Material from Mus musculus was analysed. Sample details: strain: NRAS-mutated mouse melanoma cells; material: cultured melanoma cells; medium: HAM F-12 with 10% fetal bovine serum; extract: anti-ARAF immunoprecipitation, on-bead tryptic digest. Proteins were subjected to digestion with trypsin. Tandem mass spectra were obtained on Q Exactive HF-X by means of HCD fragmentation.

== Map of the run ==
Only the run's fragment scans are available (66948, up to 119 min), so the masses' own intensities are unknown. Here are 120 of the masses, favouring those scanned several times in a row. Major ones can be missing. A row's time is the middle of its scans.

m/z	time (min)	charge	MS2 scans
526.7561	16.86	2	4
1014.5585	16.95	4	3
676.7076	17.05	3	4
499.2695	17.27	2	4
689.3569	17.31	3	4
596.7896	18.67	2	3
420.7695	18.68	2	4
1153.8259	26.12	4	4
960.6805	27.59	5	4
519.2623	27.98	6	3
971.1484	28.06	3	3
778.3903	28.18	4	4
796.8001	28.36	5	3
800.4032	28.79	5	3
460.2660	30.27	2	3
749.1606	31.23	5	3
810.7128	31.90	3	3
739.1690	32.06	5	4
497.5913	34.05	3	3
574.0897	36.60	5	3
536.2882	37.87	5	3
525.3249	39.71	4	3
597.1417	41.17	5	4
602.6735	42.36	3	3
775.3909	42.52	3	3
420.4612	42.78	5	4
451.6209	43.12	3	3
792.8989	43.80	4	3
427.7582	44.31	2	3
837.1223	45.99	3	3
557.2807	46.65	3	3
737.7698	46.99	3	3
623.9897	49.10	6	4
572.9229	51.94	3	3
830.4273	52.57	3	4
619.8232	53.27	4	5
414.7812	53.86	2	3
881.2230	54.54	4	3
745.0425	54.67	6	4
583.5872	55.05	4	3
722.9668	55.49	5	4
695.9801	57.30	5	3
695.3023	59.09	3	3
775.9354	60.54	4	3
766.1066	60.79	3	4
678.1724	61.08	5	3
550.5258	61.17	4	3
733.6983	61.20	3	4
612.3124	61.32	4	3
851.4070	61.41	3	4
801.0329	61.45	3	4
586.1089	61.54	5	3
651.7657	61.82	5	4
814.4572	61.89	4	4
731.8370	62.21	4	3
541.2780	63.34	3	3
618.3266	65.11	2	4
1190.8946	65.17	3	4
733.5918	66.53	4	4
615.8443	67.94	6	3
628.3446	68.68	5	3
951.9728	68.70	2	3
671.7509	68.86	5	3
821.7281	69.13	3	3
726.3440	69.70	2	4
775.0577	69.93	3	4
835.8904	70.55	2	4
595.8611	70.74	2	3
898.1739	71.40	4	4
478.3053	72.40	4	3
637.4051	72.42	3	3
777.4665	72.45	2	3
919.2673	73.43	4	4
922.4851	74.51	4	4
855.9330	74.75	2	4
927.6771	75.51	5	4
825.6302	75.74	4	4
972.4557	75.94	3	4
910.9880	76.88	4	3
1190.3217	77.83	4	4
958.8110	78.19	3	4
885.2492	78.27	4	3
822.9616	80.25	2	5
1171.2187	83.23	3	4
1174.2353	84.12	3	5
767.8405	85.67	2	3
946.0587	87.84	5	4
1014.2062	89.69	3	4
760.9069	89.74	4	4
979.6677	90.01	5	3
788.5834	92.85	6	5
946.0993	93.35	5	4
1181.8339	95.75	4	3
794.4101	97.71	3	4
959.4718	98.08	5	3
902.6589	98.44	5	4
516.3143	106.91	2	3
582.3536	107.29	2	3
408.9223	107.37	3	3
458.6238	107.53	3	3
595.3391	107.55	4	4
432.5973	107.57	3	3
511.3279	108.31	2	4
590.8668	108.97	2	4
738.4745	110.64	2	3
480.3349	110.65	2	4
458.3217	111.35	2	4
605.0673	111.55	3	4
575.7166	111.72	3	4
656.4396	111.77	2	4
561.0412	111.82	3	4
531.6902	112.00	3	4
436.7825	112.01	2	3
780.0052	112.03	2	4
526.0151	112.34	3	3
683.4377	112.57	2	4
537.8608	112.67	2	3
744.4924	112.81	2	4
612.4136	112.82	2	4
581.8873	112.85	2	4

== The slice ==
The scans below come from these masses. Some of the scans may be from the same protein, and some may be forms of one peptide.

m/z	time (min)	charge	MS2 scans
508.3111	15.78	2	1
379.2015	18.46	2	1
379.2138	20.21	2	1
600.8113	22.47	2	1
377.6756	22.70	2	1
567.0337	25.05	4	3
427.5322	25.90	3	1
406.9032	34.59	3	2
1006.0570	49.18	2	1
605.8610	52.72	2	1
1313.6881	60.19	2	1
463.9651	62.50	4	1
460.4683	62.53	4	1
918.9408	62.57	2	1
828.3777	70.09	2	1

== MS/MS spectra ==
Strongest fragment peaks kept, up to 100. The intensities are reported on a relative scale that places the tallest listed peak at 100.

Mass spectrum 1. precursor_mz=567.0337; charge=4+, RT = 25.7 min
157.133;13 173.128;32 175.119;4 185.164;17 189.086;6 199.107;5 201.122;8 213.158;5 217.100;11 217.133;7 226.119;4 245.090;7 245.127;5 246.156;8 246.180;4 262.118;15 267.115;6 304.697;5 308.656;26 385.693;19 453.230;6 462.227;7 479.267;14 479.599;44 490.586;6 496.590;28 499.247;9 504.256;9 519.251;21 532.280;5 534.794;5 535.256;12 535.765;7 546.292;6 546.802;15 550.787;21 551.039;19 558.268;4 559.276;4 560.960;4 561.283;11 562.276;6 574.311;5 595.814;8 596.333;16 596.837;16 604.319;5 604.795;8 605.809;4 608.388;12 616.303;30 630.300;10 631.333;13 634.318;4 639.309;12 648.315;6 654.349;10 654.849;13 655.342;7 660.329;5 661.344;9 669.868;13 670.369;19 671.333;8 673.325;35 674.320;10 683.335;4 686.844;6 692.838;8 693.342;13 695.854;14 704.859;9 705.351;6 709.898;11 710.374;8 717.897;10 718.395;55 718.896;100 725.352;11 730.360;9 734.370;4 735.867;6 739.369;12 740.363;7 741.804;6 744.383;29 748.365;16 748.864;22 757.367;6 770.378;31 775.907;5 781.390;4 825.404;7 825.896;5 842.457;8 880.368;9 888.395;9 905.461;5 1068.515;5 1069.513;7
Best candidate: SLPPRGPHHLDNSSPGPGSEAR
Confidence in the match: almost certain, 99%
Labelled peaks:
y1: 175.119
y2: 246.156
y4: 462.227
y5: 519.251
y6: 616.303
y6^2+: 308.656
y7: 673.325
y8: 770.378
y8^2+: 385.693
b2: 201.122
b8: 842.457
b10^2+: 546.802
b11^2+: 604.319
b12^2+: 661.344
b13^2+: 704.859
b14^2+: 748.365
b14^3+: 499.247
b16^2+: 825.404
b11-NH3^2+: 595.814
b13-H2O^2+: 695.854
b14-H2O^2+: 739.369
a2: 173.128
b14^2+ iso1: 748.864

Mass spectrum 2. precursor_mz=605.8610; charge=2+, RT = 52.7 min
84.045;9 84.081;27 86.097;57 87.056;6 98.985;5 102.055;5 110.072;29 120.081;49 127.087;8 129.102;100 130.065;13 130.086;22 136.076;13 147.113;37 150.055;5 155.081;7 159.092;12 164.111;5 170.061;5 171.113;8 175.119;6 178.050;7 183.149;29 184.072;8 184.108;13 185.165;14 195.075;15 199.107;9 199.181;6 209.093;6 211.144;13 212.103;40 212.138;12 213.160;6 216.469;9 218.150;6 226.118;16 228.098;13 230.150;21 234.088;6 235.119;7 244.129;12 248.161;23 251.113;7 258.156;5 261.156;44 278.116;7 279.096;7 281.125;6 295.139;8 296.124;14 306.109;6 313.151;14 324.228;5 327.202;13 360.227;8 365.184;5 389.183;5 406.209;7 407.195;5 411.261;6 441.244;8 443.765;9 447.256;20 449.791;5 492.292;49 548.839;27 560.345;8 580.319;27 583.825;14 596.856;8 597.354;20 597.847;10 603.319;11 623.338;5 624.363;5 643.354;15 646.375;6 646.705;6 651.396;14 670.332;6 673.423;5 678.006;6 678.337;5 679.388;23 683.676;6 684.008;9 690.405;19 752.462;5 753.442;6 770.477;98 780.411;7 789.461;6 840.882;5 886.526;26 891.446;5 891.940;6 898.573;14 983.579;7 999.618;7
Best candidate: NPTKPLLSVNK
Confidence in the match: almost certain, 99%
Labelled peaks:
y1: 147.113
y2: 261.156
y3: 360.227
y4: 447.256
y5: 560.345
y6: 673.423
y7: 770.477
y8: 898.573
y8^2+: 449.791
y9: 999.618
y10^2+: 548.839
b2: 212.103
b3: 313.151
b4: 441.244
y1-H2O: 129.102
y1-NH3: 130.086
y2-NH3: 244.129
y7-H2O: 752.462
b2-NH3: 195.075
b3-H2O: 295.139
b3-NH3: 296.124
a1: 87.056
a2: 184.108
precursor-H2O^2+: 596.856
precursor-NH3^2+: 597.354
PLL internal: 324.228
PTK internal: 327.202
PLLS internal: 411.261
immonium K-NH3: 84.081
immonium L/I: 86.097

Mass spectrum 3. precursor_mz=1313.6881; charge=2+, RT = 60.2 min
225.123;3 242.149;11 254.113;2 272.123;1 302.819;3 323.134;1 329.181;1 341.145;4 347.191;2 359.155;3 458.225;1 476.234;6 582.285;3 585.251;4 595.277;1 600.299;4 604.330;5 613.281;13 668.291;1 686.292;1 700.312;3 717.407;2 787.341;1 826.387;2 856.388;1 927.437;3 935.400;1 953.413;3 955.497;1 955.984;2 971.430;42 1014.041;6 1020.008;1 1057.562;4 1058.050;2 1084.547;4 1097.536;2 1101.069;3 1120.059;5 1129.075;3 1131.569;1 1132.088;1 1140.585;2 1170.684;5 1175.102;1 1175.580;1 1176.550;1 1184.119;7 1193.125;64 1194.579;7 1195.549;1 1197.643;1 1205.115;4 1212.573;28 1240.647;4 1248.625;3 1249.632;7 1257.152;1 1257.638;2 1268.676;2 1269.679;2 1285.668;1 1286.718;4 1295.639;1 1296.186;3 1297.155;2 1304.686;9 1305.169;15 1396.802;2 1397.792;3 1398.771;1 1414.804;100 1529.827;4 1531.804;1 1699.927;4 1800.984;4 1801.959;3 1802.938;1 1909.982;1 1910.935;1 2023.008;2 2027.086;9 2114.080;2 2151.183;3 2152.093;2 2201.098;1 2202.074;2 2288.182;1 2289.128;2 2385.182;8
Best candidate: LQPSSSPETGLDPFPSRILKEEAK
Confidence in the match: almost certain, 99%
Labelled peaks:
y3: 347.191
y4: 476.234
y5: 604.330
y6: 717.407
y10: 1170.684
y12: 1414.804
y13: 1529.827
y15: 1699.927
y16: 1800.984
y18: 2027.086
y18^2+: 1014.041
y19: 2114.080
y19^2+: 1057.562
y20^2+: 1101.069
y21: 2288.182
y22: 2385.182
y22^2+: 1193.125
y23^2+: 1257.152
b2: 242.149
b6: 600.299
b8: 826.387
b9: 927.437
b11: 1097.536
b12: 1212.573
b18: 1909.982
b18^2+: 955.497
b20: 2151.183
b21^2+: 1140.585
b22^2+: 1205.115
b23^2+: 1240.647
y3-H2O: 329.181
y4-H2O: 458.225
y12-H2O: 1396.802
y12-NH3: 1397.792
y22-H2O^2+: 1184.119
y23-NH3^2+: 1248.625
b2-NH3: 225.123
b6-H2O: 582.285
b12-H2O: 1194.579
b12-NH3: 1195.549
b21-H2O^2+: 1131.569
b21-NH3^2+: 1132.088
precursor-H2O^2+: 1304.686
precursor-NH3^2+: 1305.169
PSS-H2O internal: 254.113
PSS internal: 272.123
PSSS internal: 359.155
PSSSPE internal: 585.251
PETGLD internal: 613.281

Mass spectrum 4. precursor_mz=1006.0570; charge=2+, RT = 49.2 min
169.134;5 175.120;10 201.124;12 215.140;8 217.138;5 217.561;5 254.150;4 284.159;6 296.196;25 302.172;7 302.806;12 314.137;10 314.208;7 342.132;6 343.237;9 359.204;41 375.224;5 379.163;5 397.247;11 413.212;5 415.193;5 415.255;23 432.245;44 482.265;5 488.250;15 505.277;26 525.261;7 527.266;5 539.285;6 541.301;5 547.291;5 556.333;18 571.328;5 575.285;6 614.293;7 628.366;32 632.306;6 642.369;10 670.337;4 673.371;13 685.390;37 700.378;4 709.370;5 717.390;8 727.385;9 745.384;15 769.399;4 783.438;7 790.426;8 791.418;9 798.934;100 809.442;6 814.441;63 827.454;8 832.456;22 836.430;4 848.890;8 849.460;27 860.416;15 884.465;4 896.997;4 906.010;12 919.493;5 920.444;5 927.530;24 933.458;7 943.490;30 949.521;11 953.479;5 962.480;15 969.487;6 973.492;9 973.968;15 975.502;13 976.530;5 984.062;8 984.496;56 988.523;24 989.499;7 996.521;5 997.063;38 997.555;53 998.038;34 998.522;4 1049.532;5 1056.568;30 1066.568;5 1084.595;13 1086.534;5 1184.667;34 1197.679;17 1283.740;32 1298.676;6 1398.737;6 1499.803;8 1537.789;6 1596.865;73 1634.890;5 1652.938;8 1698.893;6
Best candidate: LSLTPTDVKELPTKEPSR
Confidence in the match: almost certain, 99%
Labelled peaks:
y1: 175.120
y3: 359.204
y4: 488.250
y6: 717.390
y7: 814.441
y8: 927.530
y9: 1056.568
y10: 1184.667
y11: 1283.740
y11^2+: 642.369
y12: 1398.737
y13: 1499.803
y14: 1596.865
y14^2+: 798.934
y15^2+: 849.460
y16^2+: 906.010
y17^2+: 949.521
b2: 201.124
b3: 314.208
b4: 415.255
b8: 827.454
b10: 1084.595
b11: 1197.679
b15: 1652.938
y14-NH3^2+: 790.426
y16-H2O^2+: 896.997
b3-H2O: 296.196
b4-H2O: 397.247
b8-H2O: 809.442
b10-H2O: 1066.568
b15-H2O: 1634.890
precursor-H2O^2+: 997.063
precursor-NH3^2+: 997.555
LT internal: 215.140
SLT-H2O internal: 284.159
SLT internal: 302.172
PTD internal: 314.137
PTDVK internal: 541.301

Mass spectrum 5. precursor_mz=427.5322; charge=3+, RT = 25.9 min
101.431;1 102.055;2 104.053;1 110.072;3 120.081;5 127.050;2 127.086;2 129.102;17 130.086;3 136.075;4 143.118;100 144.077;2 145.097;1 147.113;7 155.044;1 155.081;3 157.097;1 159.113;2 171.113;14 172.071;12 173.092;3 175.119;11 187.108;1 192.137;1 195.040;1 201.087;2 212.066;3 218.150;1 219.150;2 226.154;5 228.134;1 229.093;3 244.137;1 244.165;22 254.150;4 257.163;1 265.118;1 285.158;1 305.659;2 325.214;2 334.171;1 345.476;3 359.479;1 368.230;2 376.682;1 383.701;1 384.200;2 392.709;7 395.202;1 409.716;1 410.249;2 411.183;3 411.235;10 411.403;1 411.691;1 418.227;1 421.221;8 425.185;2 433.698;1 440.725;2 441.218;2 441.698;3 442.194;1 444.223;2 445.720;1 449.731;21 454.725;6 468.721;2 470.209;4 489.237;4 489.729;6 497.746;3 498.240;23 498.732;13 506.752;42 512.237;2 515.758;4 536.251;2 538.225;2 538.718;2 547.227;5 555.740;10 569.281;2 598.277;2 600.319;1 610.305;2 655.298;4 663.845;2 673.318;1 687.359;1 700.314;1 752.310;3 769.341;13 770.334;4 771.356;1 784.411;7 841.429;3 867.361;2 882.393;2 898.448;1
Best candidate: GINGGPSRMS[Phospho]PK
Confidence in the match: highly likely, 90%
Close rivals: GINGGPS[Phospho]RMSPK, less likely, 5%
Same sequence; the site is what is uncertain.
Labelled peaks (top candidate):
y1: 147.113
y2: 244.165
y7: 882.393
y7^2+: 441.698
y8^2+: 470.209
y10^2+: 555.740
b2: 171.113
b3: 285.158
y1-H2O: 129.102
y1-NH3: 130.086
y2-H2O: 226.154
y3-H3PO4^2+: 157.097
y4-H3PO4: 444.223
y6-H3PO4: 687.359
y7-H3PO4: 784.411
y7-H3PO4^2+: 392.709
y8-H3PO4: 841.429
y8-H3PO4^2+: 421.221
y9-H3PO4: 898.448
y9-H3PO4^2+: 449.731
y10-H3PO4^2+: 506.752
y10-NH3^2+: 547.227
a2: 143.118
a3: 257.163
GP-CO internal: 127.086
NG-CO internal: 144.077
GP internal: 155.081
NG internal: 172.071
IN internal: 228.134
NGG internal: 229.093
immonium M: 104.053

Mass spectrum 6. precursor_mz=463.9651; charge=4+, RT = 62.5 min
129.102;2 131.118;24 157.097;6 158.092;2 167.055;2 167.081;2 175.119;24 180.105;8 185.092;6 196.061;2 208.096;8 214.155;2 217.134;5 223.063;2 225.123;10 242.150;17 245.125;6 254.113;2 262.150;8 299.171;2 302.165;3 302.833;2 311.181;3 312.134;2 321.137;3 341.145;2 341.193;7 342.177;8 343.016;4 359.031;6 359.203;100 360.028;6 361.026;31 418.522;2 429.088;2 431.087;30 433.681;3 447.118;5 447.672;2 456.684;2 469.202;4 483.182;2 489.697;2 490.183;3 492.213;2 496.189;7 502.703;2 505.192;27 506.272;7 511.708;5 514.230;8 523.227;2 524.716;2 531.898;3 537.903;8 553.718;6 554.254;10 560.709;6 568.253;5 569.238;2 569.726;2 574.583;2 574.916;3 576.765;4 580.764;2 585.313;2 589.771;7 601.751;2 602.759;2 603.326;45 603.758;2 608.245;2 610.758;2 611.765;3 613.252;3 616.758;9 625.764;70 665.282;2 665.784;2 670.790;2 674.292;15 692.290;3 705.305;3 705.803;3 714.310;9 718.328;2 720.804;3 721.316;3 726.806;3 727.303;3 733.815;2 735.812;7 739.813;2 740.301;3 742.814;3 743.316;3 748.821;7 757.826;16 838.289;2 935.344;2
Compared with scan 3, the neutral mass is about 773.53 Da lighter. Recurring here: scan 3's b2. Shifted by that mass, divided by the ion's charge: that scan's y19^2+ to 670.790 (y12^2+ here), y20^2+ to 714.310 (y13^2+ here).
Best candidate: LQPSSSPETGLDPFPSR + a calcium ion in place of two protons (+37.947 Da) (site open)
Confidence in the match: highly likely, 90%
Labelled peaks:
y1: 175.119
y2: 262.150
y3: 359.203
y3^2+: 180.105
y4: 506.272
y5: 603.326
y5^2+: 302.165
y12^2+: 670.790
y13^2+: 714.310
y14^2+: 757.826
b2: 242.150
y1-NH3: 158.092
y2-NH3: 245.125
y3-H2O: 341.193
y3-NH3: 342.177
y5-H2O: 585.313
y13-H2O^2+: 705.305
y14-H2O^2+: 748.821
b2-NH3: 225.123
a2: 214.155
y13-H2O^2+ iso1: 705.803

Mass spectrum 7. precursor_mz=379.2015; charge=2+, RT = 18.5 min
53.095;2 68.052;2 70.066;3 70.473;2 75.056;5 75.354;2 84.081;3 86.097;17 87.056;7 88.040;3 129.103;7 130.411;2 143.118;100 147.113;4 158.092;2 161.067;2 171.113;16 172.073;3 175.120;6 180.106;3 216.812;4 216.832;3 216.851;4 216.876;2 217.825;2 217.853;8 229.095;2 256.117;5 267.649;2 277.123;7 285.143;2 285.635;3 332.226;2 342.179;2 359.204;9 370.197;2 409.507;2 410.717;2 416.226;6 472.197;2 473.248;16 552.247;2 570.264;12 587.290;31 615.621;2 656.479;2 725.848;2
Best candidate: GINGGPSR
Confidence in the match: almost certain, 99%
Labelled peaks:
y1: 175.120
y3: 359.204
y4: 416.226
y5: 473.248
y6: 587.290
b2: 171.113
b4: 342.179
y1-NH3: 158.092
y6-NH3: 570.264
y6-H2O^2+: 285.143
y6-NH3^2+: 285.635
a2: 143.118
precursor-H2O^2+: 370.197
NG internal: 172.073
NGG internal: 229.095
immonium P: 70.066
immonium L/I: 86.097
immonium N: 87.056

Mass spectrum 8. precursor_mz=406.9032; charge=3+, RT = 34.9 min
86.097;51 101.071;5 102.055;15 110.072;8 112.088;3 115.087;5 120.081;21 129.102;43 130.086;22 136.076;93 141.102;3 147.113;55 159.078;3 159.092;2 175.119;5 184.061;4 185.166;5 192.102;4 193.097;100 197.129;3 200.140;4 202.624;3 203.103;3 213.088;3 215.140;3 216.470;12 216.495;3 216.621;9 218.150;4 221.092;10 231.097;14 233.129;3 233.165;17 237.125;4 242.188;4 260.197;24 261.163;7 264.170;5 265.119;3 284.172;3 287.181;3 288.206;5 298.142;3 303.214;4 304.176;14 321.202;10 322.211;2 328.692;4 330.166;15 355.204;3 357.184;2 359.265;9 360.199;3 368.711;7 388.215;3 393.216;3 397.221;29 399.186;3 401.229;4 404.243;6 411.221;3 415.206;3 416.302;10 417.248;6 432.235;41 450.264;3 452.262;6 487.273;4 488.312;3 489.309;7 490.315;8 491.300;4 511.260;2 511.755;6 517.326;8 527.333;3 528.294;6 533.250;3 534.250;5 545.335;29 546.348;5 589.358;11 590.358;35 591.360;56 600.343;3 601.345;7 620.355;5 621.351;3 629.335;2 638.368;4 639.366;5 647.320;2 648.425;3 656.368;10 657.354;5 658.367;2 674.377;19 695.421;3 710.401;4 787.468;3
Best candidate: RFQLEELRK
Confidence in the match: almost certain, 99%
Labelled peaks:
y1: 147.113
y2: 303.214
y3: 416.302
y4: 545.335
y5: 674.377
y6: 787.468
b2: 304.176
b3: 432.235
b3^2+: 216.621
y1-H2O: 129.102
y1-NH3: 130.086
y3-NH3^2+: 200.140
y4-H2O: 527.333
y4-H2O^2+: 264.170
y5-H2O: 656.368
y5-NH3: 657.354
y5-H2O^2+: 328.692
b3-NH3: 415.206
b4-NH3: 528.294
a3: 404.243
precursor-NH3^3+: 401.229
immonium L/I: 86.097
immonium Q: 101.071
immonium E: 102.055
immonium R-NH3: 112.088
immonium F: 120.081

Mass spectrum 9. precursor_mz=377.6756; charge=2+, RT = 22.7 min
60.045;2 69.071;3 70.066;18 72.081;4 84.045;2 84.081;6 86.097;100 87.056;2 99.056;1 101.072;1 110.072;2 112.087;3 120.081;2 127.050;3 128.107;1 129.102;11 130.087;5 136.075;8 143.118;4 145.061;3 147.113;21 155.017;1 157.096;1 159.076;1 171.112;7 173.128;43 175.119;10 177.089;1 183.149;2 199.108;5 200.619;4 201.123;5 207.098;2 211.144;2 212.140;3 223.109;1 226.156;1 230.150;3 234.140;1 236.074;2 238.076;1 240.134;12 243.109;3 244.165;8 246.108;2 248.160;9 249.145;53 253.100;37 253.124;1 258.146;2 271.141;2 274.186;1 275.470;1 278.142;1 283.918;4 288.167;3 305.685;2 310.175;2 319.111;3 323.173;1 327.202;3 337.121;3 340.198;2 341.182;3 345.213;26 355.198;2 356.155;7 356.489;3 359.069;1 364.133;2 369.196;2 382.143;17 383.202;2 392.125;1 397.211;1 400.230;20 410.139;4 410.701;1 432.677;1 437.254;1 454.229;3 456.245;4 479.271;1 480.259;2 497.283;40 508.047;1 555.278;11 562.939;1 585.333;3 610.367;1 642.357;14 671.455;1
Best candidate: no confident match
Several fragments fit a peptide of similar m/z: GSLPPQR [z=2] - b2 145.061, y1 175.119, b3 258.146, b4 355.198, y3 400.230, y4 497.283, y5 610.367

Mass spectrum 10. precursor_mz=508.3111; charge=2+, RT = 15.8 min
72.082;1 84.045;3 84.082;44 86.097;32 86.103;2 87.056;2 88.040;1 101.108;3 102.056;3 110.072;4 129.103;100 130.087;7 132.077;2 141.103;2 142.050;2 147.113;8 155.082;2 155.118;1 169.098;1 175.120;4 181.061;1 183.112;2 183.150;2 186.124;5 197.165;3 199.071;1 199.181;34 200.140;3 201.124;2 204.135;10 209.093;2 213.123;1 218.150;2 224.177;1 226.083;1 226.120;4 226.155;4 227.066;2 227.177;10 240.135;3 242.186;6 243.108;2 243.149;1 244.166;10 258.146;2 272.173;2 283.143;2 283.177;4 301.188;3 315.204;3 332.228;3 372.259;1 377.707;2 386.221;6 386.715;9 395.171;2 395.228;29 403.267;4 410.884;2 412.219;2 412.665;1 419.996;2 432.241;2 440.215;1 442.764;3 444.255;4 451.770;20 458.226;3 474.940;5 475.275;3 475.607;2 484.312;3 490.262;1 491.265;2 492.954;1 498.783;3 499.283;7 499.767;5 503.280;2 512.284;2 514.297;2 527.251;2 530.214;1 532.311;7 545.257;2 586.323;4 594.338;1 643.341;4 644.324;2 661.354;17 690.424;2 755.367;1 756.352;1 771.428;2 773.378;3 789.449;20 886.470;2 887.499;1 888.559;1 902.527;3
Best candidate: ILKEEAKGK
Confidence in the match: almost certain, 99%
Labelled peaks:
y1: 147.113
y2: 204.135
y3: 332.228
y4: 403.267
y5: 532.311
y6: 661.354
y7: 789.449
y7^2+: 395.228
y8: 902.527
y8^2+: 451.770
b2: 227.177
b4: 484.312
y1-H2O: 129.103
y1-NH3: 130.087
y2-H2O: 186.124
y3-NH3: 315.204
y5-H2O: 514.297
y5-NH3^2+: 258.146
y6-H2O: 643.341
y6-NH3: 644.324
y7-H2O^2+: 386.221
y7-NH3^2+: 386.715
y8-H2O^2+: 442.764
a2: 199.181
AK internal: 200.140
LK internal: 242.186
KEEA internal: 458.226
immonium E-H2O: 84.045
immonium K-NH3: 84.082
immonium L/I: 86.097
immonium K: 101.108
immonium E: 102.056

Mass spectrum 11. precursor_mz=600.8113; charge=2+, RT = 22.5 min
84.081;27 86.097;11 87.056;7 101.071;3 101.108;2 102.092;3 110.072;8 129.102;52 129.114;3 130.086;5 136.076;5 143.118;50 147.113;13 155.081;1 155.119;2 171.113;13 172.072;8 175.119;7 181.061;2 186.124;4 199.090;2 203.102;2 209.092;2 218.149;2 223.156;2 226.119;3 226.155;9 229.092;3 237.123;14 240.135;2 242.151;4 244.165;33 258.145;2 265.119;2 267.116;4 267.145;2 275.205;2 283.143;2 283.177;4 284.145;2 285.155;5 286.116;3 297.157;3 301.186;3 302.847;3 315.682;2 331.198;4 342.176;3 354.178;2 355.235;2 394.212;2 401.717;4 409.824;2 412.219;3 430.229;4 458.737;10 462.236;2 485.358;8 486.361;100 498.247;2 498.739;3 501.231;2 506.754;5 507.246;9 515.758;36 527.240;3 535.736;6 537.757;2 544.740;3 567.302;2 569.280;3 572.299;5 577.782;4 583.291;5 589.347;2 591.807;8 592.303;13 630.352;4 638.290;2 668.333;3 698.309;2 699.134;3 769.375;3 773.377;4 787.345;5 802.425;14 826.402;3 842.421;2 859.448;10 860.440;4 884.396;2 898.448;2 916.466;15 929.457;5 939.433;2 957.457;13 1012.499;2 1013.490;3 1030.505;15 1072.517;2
Compared with scan 5, this peptide measures about 79.97 Da lighter. Shared peaks include that scan's b2, b3, y1 and y2. Moved by the same mass, divided by the ion's charge: scan 5's y7 to 802.425, y7^2+ to 401.717, y8^2+ to 430.229, y10^2+ to 515.758.
Best candidate: GINGGPSRMSPK
Confidence in the match: almost certain, 99%
Labelled peaks:
y1: 147.113
y2: 244.165
y3: 331.198
y4: 462.236
y7: 802.425
y7^2+: 401.717
y8: 859.448
y8^2+: 430.229
y9: 916.466
y9^2+: 458.737
y10: 1030.505
y10^2+: 515.758
y11^2+: 572.299
b2: 171.113
b3: 285.155
b4: 342.176
b7: 583.291
b10: 957.457
y1-H2O: 129.102
y1-NH3: 130.086
y2-H2O: 226.155
y8-NH3: 842.421
y9-H2O: 898.448
y10-H2O: 1012.499
y10-NH3: 1013.490
y10-H2O^2+: 506.754
y10-NH3^2+: 507.246
b3-H2O: 267.145
b10-H2O: 939.433
a2: 143.118
a10: 929.457
precursor-H2O^2+: 591.807
precursor-NH3^2+: 592.303
GP internal: 155.081
NG internal: 172.072
NGG internal: 229.092
immonium K-NH3: 84.081
immonium L/I: 86.097
immonium N: 87.056
immonium K: 101.108
immonium R: 129.114

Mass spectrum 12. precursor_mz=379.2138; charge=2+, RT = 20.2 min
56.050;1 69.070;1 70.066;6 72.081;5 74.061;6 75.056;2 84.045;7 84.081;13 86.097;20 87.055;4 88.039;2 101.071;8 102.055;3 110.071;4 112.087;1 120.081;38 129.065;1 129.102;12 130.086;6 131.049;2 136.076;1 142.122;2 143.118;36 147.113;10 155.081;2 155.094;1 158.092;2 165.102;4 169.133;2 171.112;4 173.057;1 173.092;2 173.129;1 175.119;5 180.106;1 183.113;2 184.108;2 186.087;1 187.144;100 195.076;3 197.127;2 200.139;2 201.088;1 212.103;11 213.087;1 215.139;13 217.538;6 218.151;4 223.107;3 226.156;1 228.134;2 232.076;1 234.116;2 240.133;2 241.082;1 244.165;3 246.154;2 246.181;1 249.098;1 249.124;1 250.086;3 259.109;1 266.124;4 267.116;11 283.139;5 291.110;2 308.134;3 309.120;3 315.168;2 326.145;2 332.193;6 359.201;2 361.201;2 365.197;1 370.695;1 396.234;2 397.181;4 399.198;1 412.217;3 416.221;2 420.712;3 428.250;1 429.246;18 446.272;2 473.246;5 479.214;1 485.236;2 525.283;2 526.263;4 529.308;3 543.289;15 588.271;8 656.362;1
Best candidate: TLNPNAK
Confidence in the match: almost certain, 99%
Labelled peaks:
y1: 147.113
y2: 218.151
y3: 332.193
y4: 429.246
y5: 543.289
b2: 215.139
y1-H2O: 129.102
y1-NH3: 130.086
y2-H2O: 200.139
y3-NH3: 315.168
y4-NH3: 412.217
y5-NH3: 526.263
b2-H2O: 197.127
a1: 74.061
a2: 187.144
NA-CO internal: 158.092
NP-CO internal: 184.108
NA internal: 186.087
NP internal: 212.103
LN internal: 228.134
PNA internal: 283.139
NPN internal: 326.145
NPNA internal: 397.181
immonium P: 70.066
immonium K-NH3: 84.081
immonium L/I: 86.097
immonium N: 87.055

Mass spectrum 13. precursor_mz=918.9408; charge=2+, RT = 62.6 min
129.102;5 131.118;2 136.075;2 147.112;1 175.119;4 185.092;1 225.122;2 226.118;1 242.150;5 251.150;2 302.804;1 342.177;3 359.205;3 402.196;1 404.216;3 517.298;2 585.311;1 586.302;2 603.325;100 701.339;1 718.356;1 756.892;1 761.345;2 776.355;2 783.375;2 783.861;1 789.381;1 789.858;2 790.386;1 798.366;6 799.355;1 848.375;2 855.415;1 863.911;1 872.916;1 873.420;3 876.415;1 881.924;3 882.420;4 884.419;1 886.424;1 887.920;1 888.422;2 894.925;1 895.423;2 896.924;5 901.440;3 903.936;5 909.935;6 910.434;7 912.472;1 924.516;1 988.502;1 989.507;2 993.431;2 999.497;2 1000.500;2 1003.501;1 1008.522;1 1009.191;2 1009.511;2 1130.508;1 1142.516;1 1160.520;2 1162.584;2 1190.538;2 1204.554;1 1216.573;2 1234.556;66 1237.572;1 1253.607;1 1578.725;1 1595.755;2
Best candidate: LQPSSSPETGLDPFPSR, carrying a sodium ion in place of a proton (+21.982 Da) at an undetermined site
Confidence in the match: about even, 40%
Labelled peaks:
y1: 175.119
y3: 359.205
y5: 603.325
y6: 718.356
y9: 989.507
y11: 1237.572
y15: 1595.755
y15^2+: 798.366
b2: 242.150
b8: 848.375
b12: 1234.556
y3-NH3: 342.177
y5-H2O: 585.311
y5-NH3: 586.302
y15-NH3: 1578.725
y15-NH3^2+: 789.858
b2-NH3: 225.122
precursor-H2O^2+: 909.935
precursor-NH3^2+: 910.434
PS internal: 185.092
QP internal: 226.118

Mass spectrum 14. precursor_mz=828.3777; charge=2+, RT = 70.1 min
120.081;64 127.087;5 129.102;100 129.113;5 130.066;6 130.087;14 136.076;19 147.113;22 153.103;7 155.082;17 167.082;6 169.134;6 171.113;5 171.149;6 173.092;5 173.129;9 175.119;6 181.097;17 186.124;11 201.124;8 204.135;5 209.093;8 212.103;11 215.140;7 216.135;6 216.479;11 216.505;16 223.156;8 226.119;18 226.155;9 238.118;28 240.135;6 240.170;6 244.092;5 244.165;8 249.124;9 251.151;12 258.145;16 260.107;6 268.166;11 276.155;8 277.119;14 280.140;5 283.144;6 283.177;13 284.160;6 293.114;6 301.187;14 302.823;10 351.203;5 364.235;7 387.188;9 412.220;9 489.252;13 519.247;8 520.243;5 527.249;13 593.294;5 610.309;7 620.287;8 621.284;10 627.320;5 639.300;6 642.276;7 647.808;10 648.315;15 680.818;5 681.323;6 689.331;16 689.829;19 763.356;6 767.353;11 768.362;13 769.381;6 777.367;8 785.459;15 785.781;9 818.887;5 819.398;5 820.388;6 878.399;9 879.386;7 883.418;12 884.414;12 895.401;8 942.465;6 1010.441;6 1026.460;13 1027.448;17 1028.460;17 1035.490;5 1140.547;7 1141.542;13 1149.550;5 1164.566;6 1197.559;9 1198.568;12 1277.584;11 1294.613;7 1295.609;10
Best candidate: unassigned

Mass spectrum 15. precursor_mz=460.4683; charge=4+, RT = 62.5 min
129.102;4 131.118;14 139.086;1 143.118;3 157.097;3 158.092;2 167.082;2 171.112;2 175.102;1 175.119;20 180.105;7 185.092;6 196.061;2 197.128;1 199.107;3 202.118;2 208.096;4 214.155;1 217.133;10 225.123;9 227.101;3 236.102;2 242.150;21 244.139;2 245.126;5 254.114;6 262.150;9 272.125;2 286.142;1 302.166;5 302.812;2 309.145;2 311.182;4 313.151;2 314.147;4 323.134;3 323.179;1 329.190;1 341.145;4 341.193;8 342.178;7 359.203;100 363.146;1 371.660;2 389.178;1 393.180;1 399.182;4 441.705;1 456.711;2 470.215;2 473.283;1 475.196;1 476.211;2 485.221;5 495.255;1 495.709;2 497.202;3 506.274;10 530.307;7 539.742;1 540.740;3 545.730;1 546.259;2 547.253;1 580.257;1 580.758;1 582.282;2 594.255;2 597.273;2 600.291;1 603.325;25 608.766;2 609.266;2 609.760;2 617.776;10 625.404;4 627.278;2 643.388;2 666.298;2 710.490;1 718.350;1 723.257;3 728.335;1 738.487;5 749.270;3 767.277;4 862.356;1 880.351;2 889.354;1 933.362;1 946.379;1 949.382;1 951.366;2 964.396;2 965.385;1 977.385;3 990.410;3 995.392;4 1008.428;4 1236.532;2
Compared with scan 6, this peptide measures about 13.99 Da lighter. Recurring here: scan 6's b2, y1, y2, y3, y3^2+, y4, y5 and y5^2+.
Best candidate: LQPSSSPETGLDPFPSR with an aluminium ion in place of three protons (+23.958 Da) (unlocalised)
Confidence in the match: highly likely, 90%
Labelled peaks:
y1: 175.119
y2: 262.150
y3: 359.203
y3^2+: 180.105
y4: 506.274
y5: 603.325
y5^2+: 302.166
y6: 718.350
y9^2+: 495.255
b2: 242.150
b10: 1008.428
b12: 1236.532
y1-NH3: 158.092
y2-H2O: 244.139
y2-NH3: 245.126
y3-H2O: 341.193
y3-NH3: 342.178
b2-NH3: 225.123
b6-H2O: 582.282
b10-H2O: 990.410
a2: 214.155
GL-CO internal: 143.118
PS-CO internal: 157.097
PS-H2O internal: 167.082
GL internal: 171.112
PS internal: 185.092
PSS-H2O internal: 254.114
PSS internal: 272.125
GLD internal: 286.142
QPS internal: 313.151

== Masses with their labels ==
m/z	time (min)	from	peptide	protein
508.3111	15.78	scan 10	ILKEEAKGK	Atxn2l
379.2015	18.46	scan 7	GINGGPSR	Atxn2l
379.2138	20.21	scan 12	TLNPNAK	Atxn2l (or a close relative)
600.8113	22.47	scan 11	GINGGPSRMSPK	Atxn2l
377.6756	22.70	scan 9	not assigned	-
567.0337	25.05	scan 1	SLPPRGPHHLDNSSPGPGSEAR	Atxn2l
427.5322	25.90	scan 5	GINGGPSRMS[Phospho]PK (site uncertain)	Atxn2l
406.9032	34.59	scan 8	RFQLEELRK	Atxn2l
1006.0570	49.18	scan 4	LSLTPTDVKELPTKEPSR	Atxn2l
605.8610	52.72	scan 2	NPTKPLLSVNK	Atxn2l
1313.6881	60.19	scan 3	LQPSSSPETGLDPFPSRILKEEAK	Atxn2l
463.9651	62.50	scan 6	LQPSSSPETGLDPFPSR with a calcium ion in place of two protons (+37.947 Da) (unlocalised)	Atxn2l
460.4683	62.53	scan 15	LQPSSSPETGLDPFPSR plus an aluminium ion in place of three protons (+23.958 Da), site not determined	Atxn2l
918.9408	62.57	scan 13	LQPSSSPETGLDPFPSR, carrying a sodium ion in place of a proton (+21.982 Da) at an undetermined site (only a guess)	Atxn2l, if the peptide is right
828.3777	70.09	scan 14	not assigned	-

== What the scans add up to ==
- Scans 1, 2, 3, 4, 5, 6, 7, 8, 10, 11, 12 and 15: 10 peptides of Ataxin-2-like protein (Atxn2l, Q7TQH0). These scans cover residues 376-409, 502-519, 542-550, 557-582, 661-667 and 670-680 of its 1049 residues. 1 of the peptides could also come from a close relative. Scan 13 may belong here too.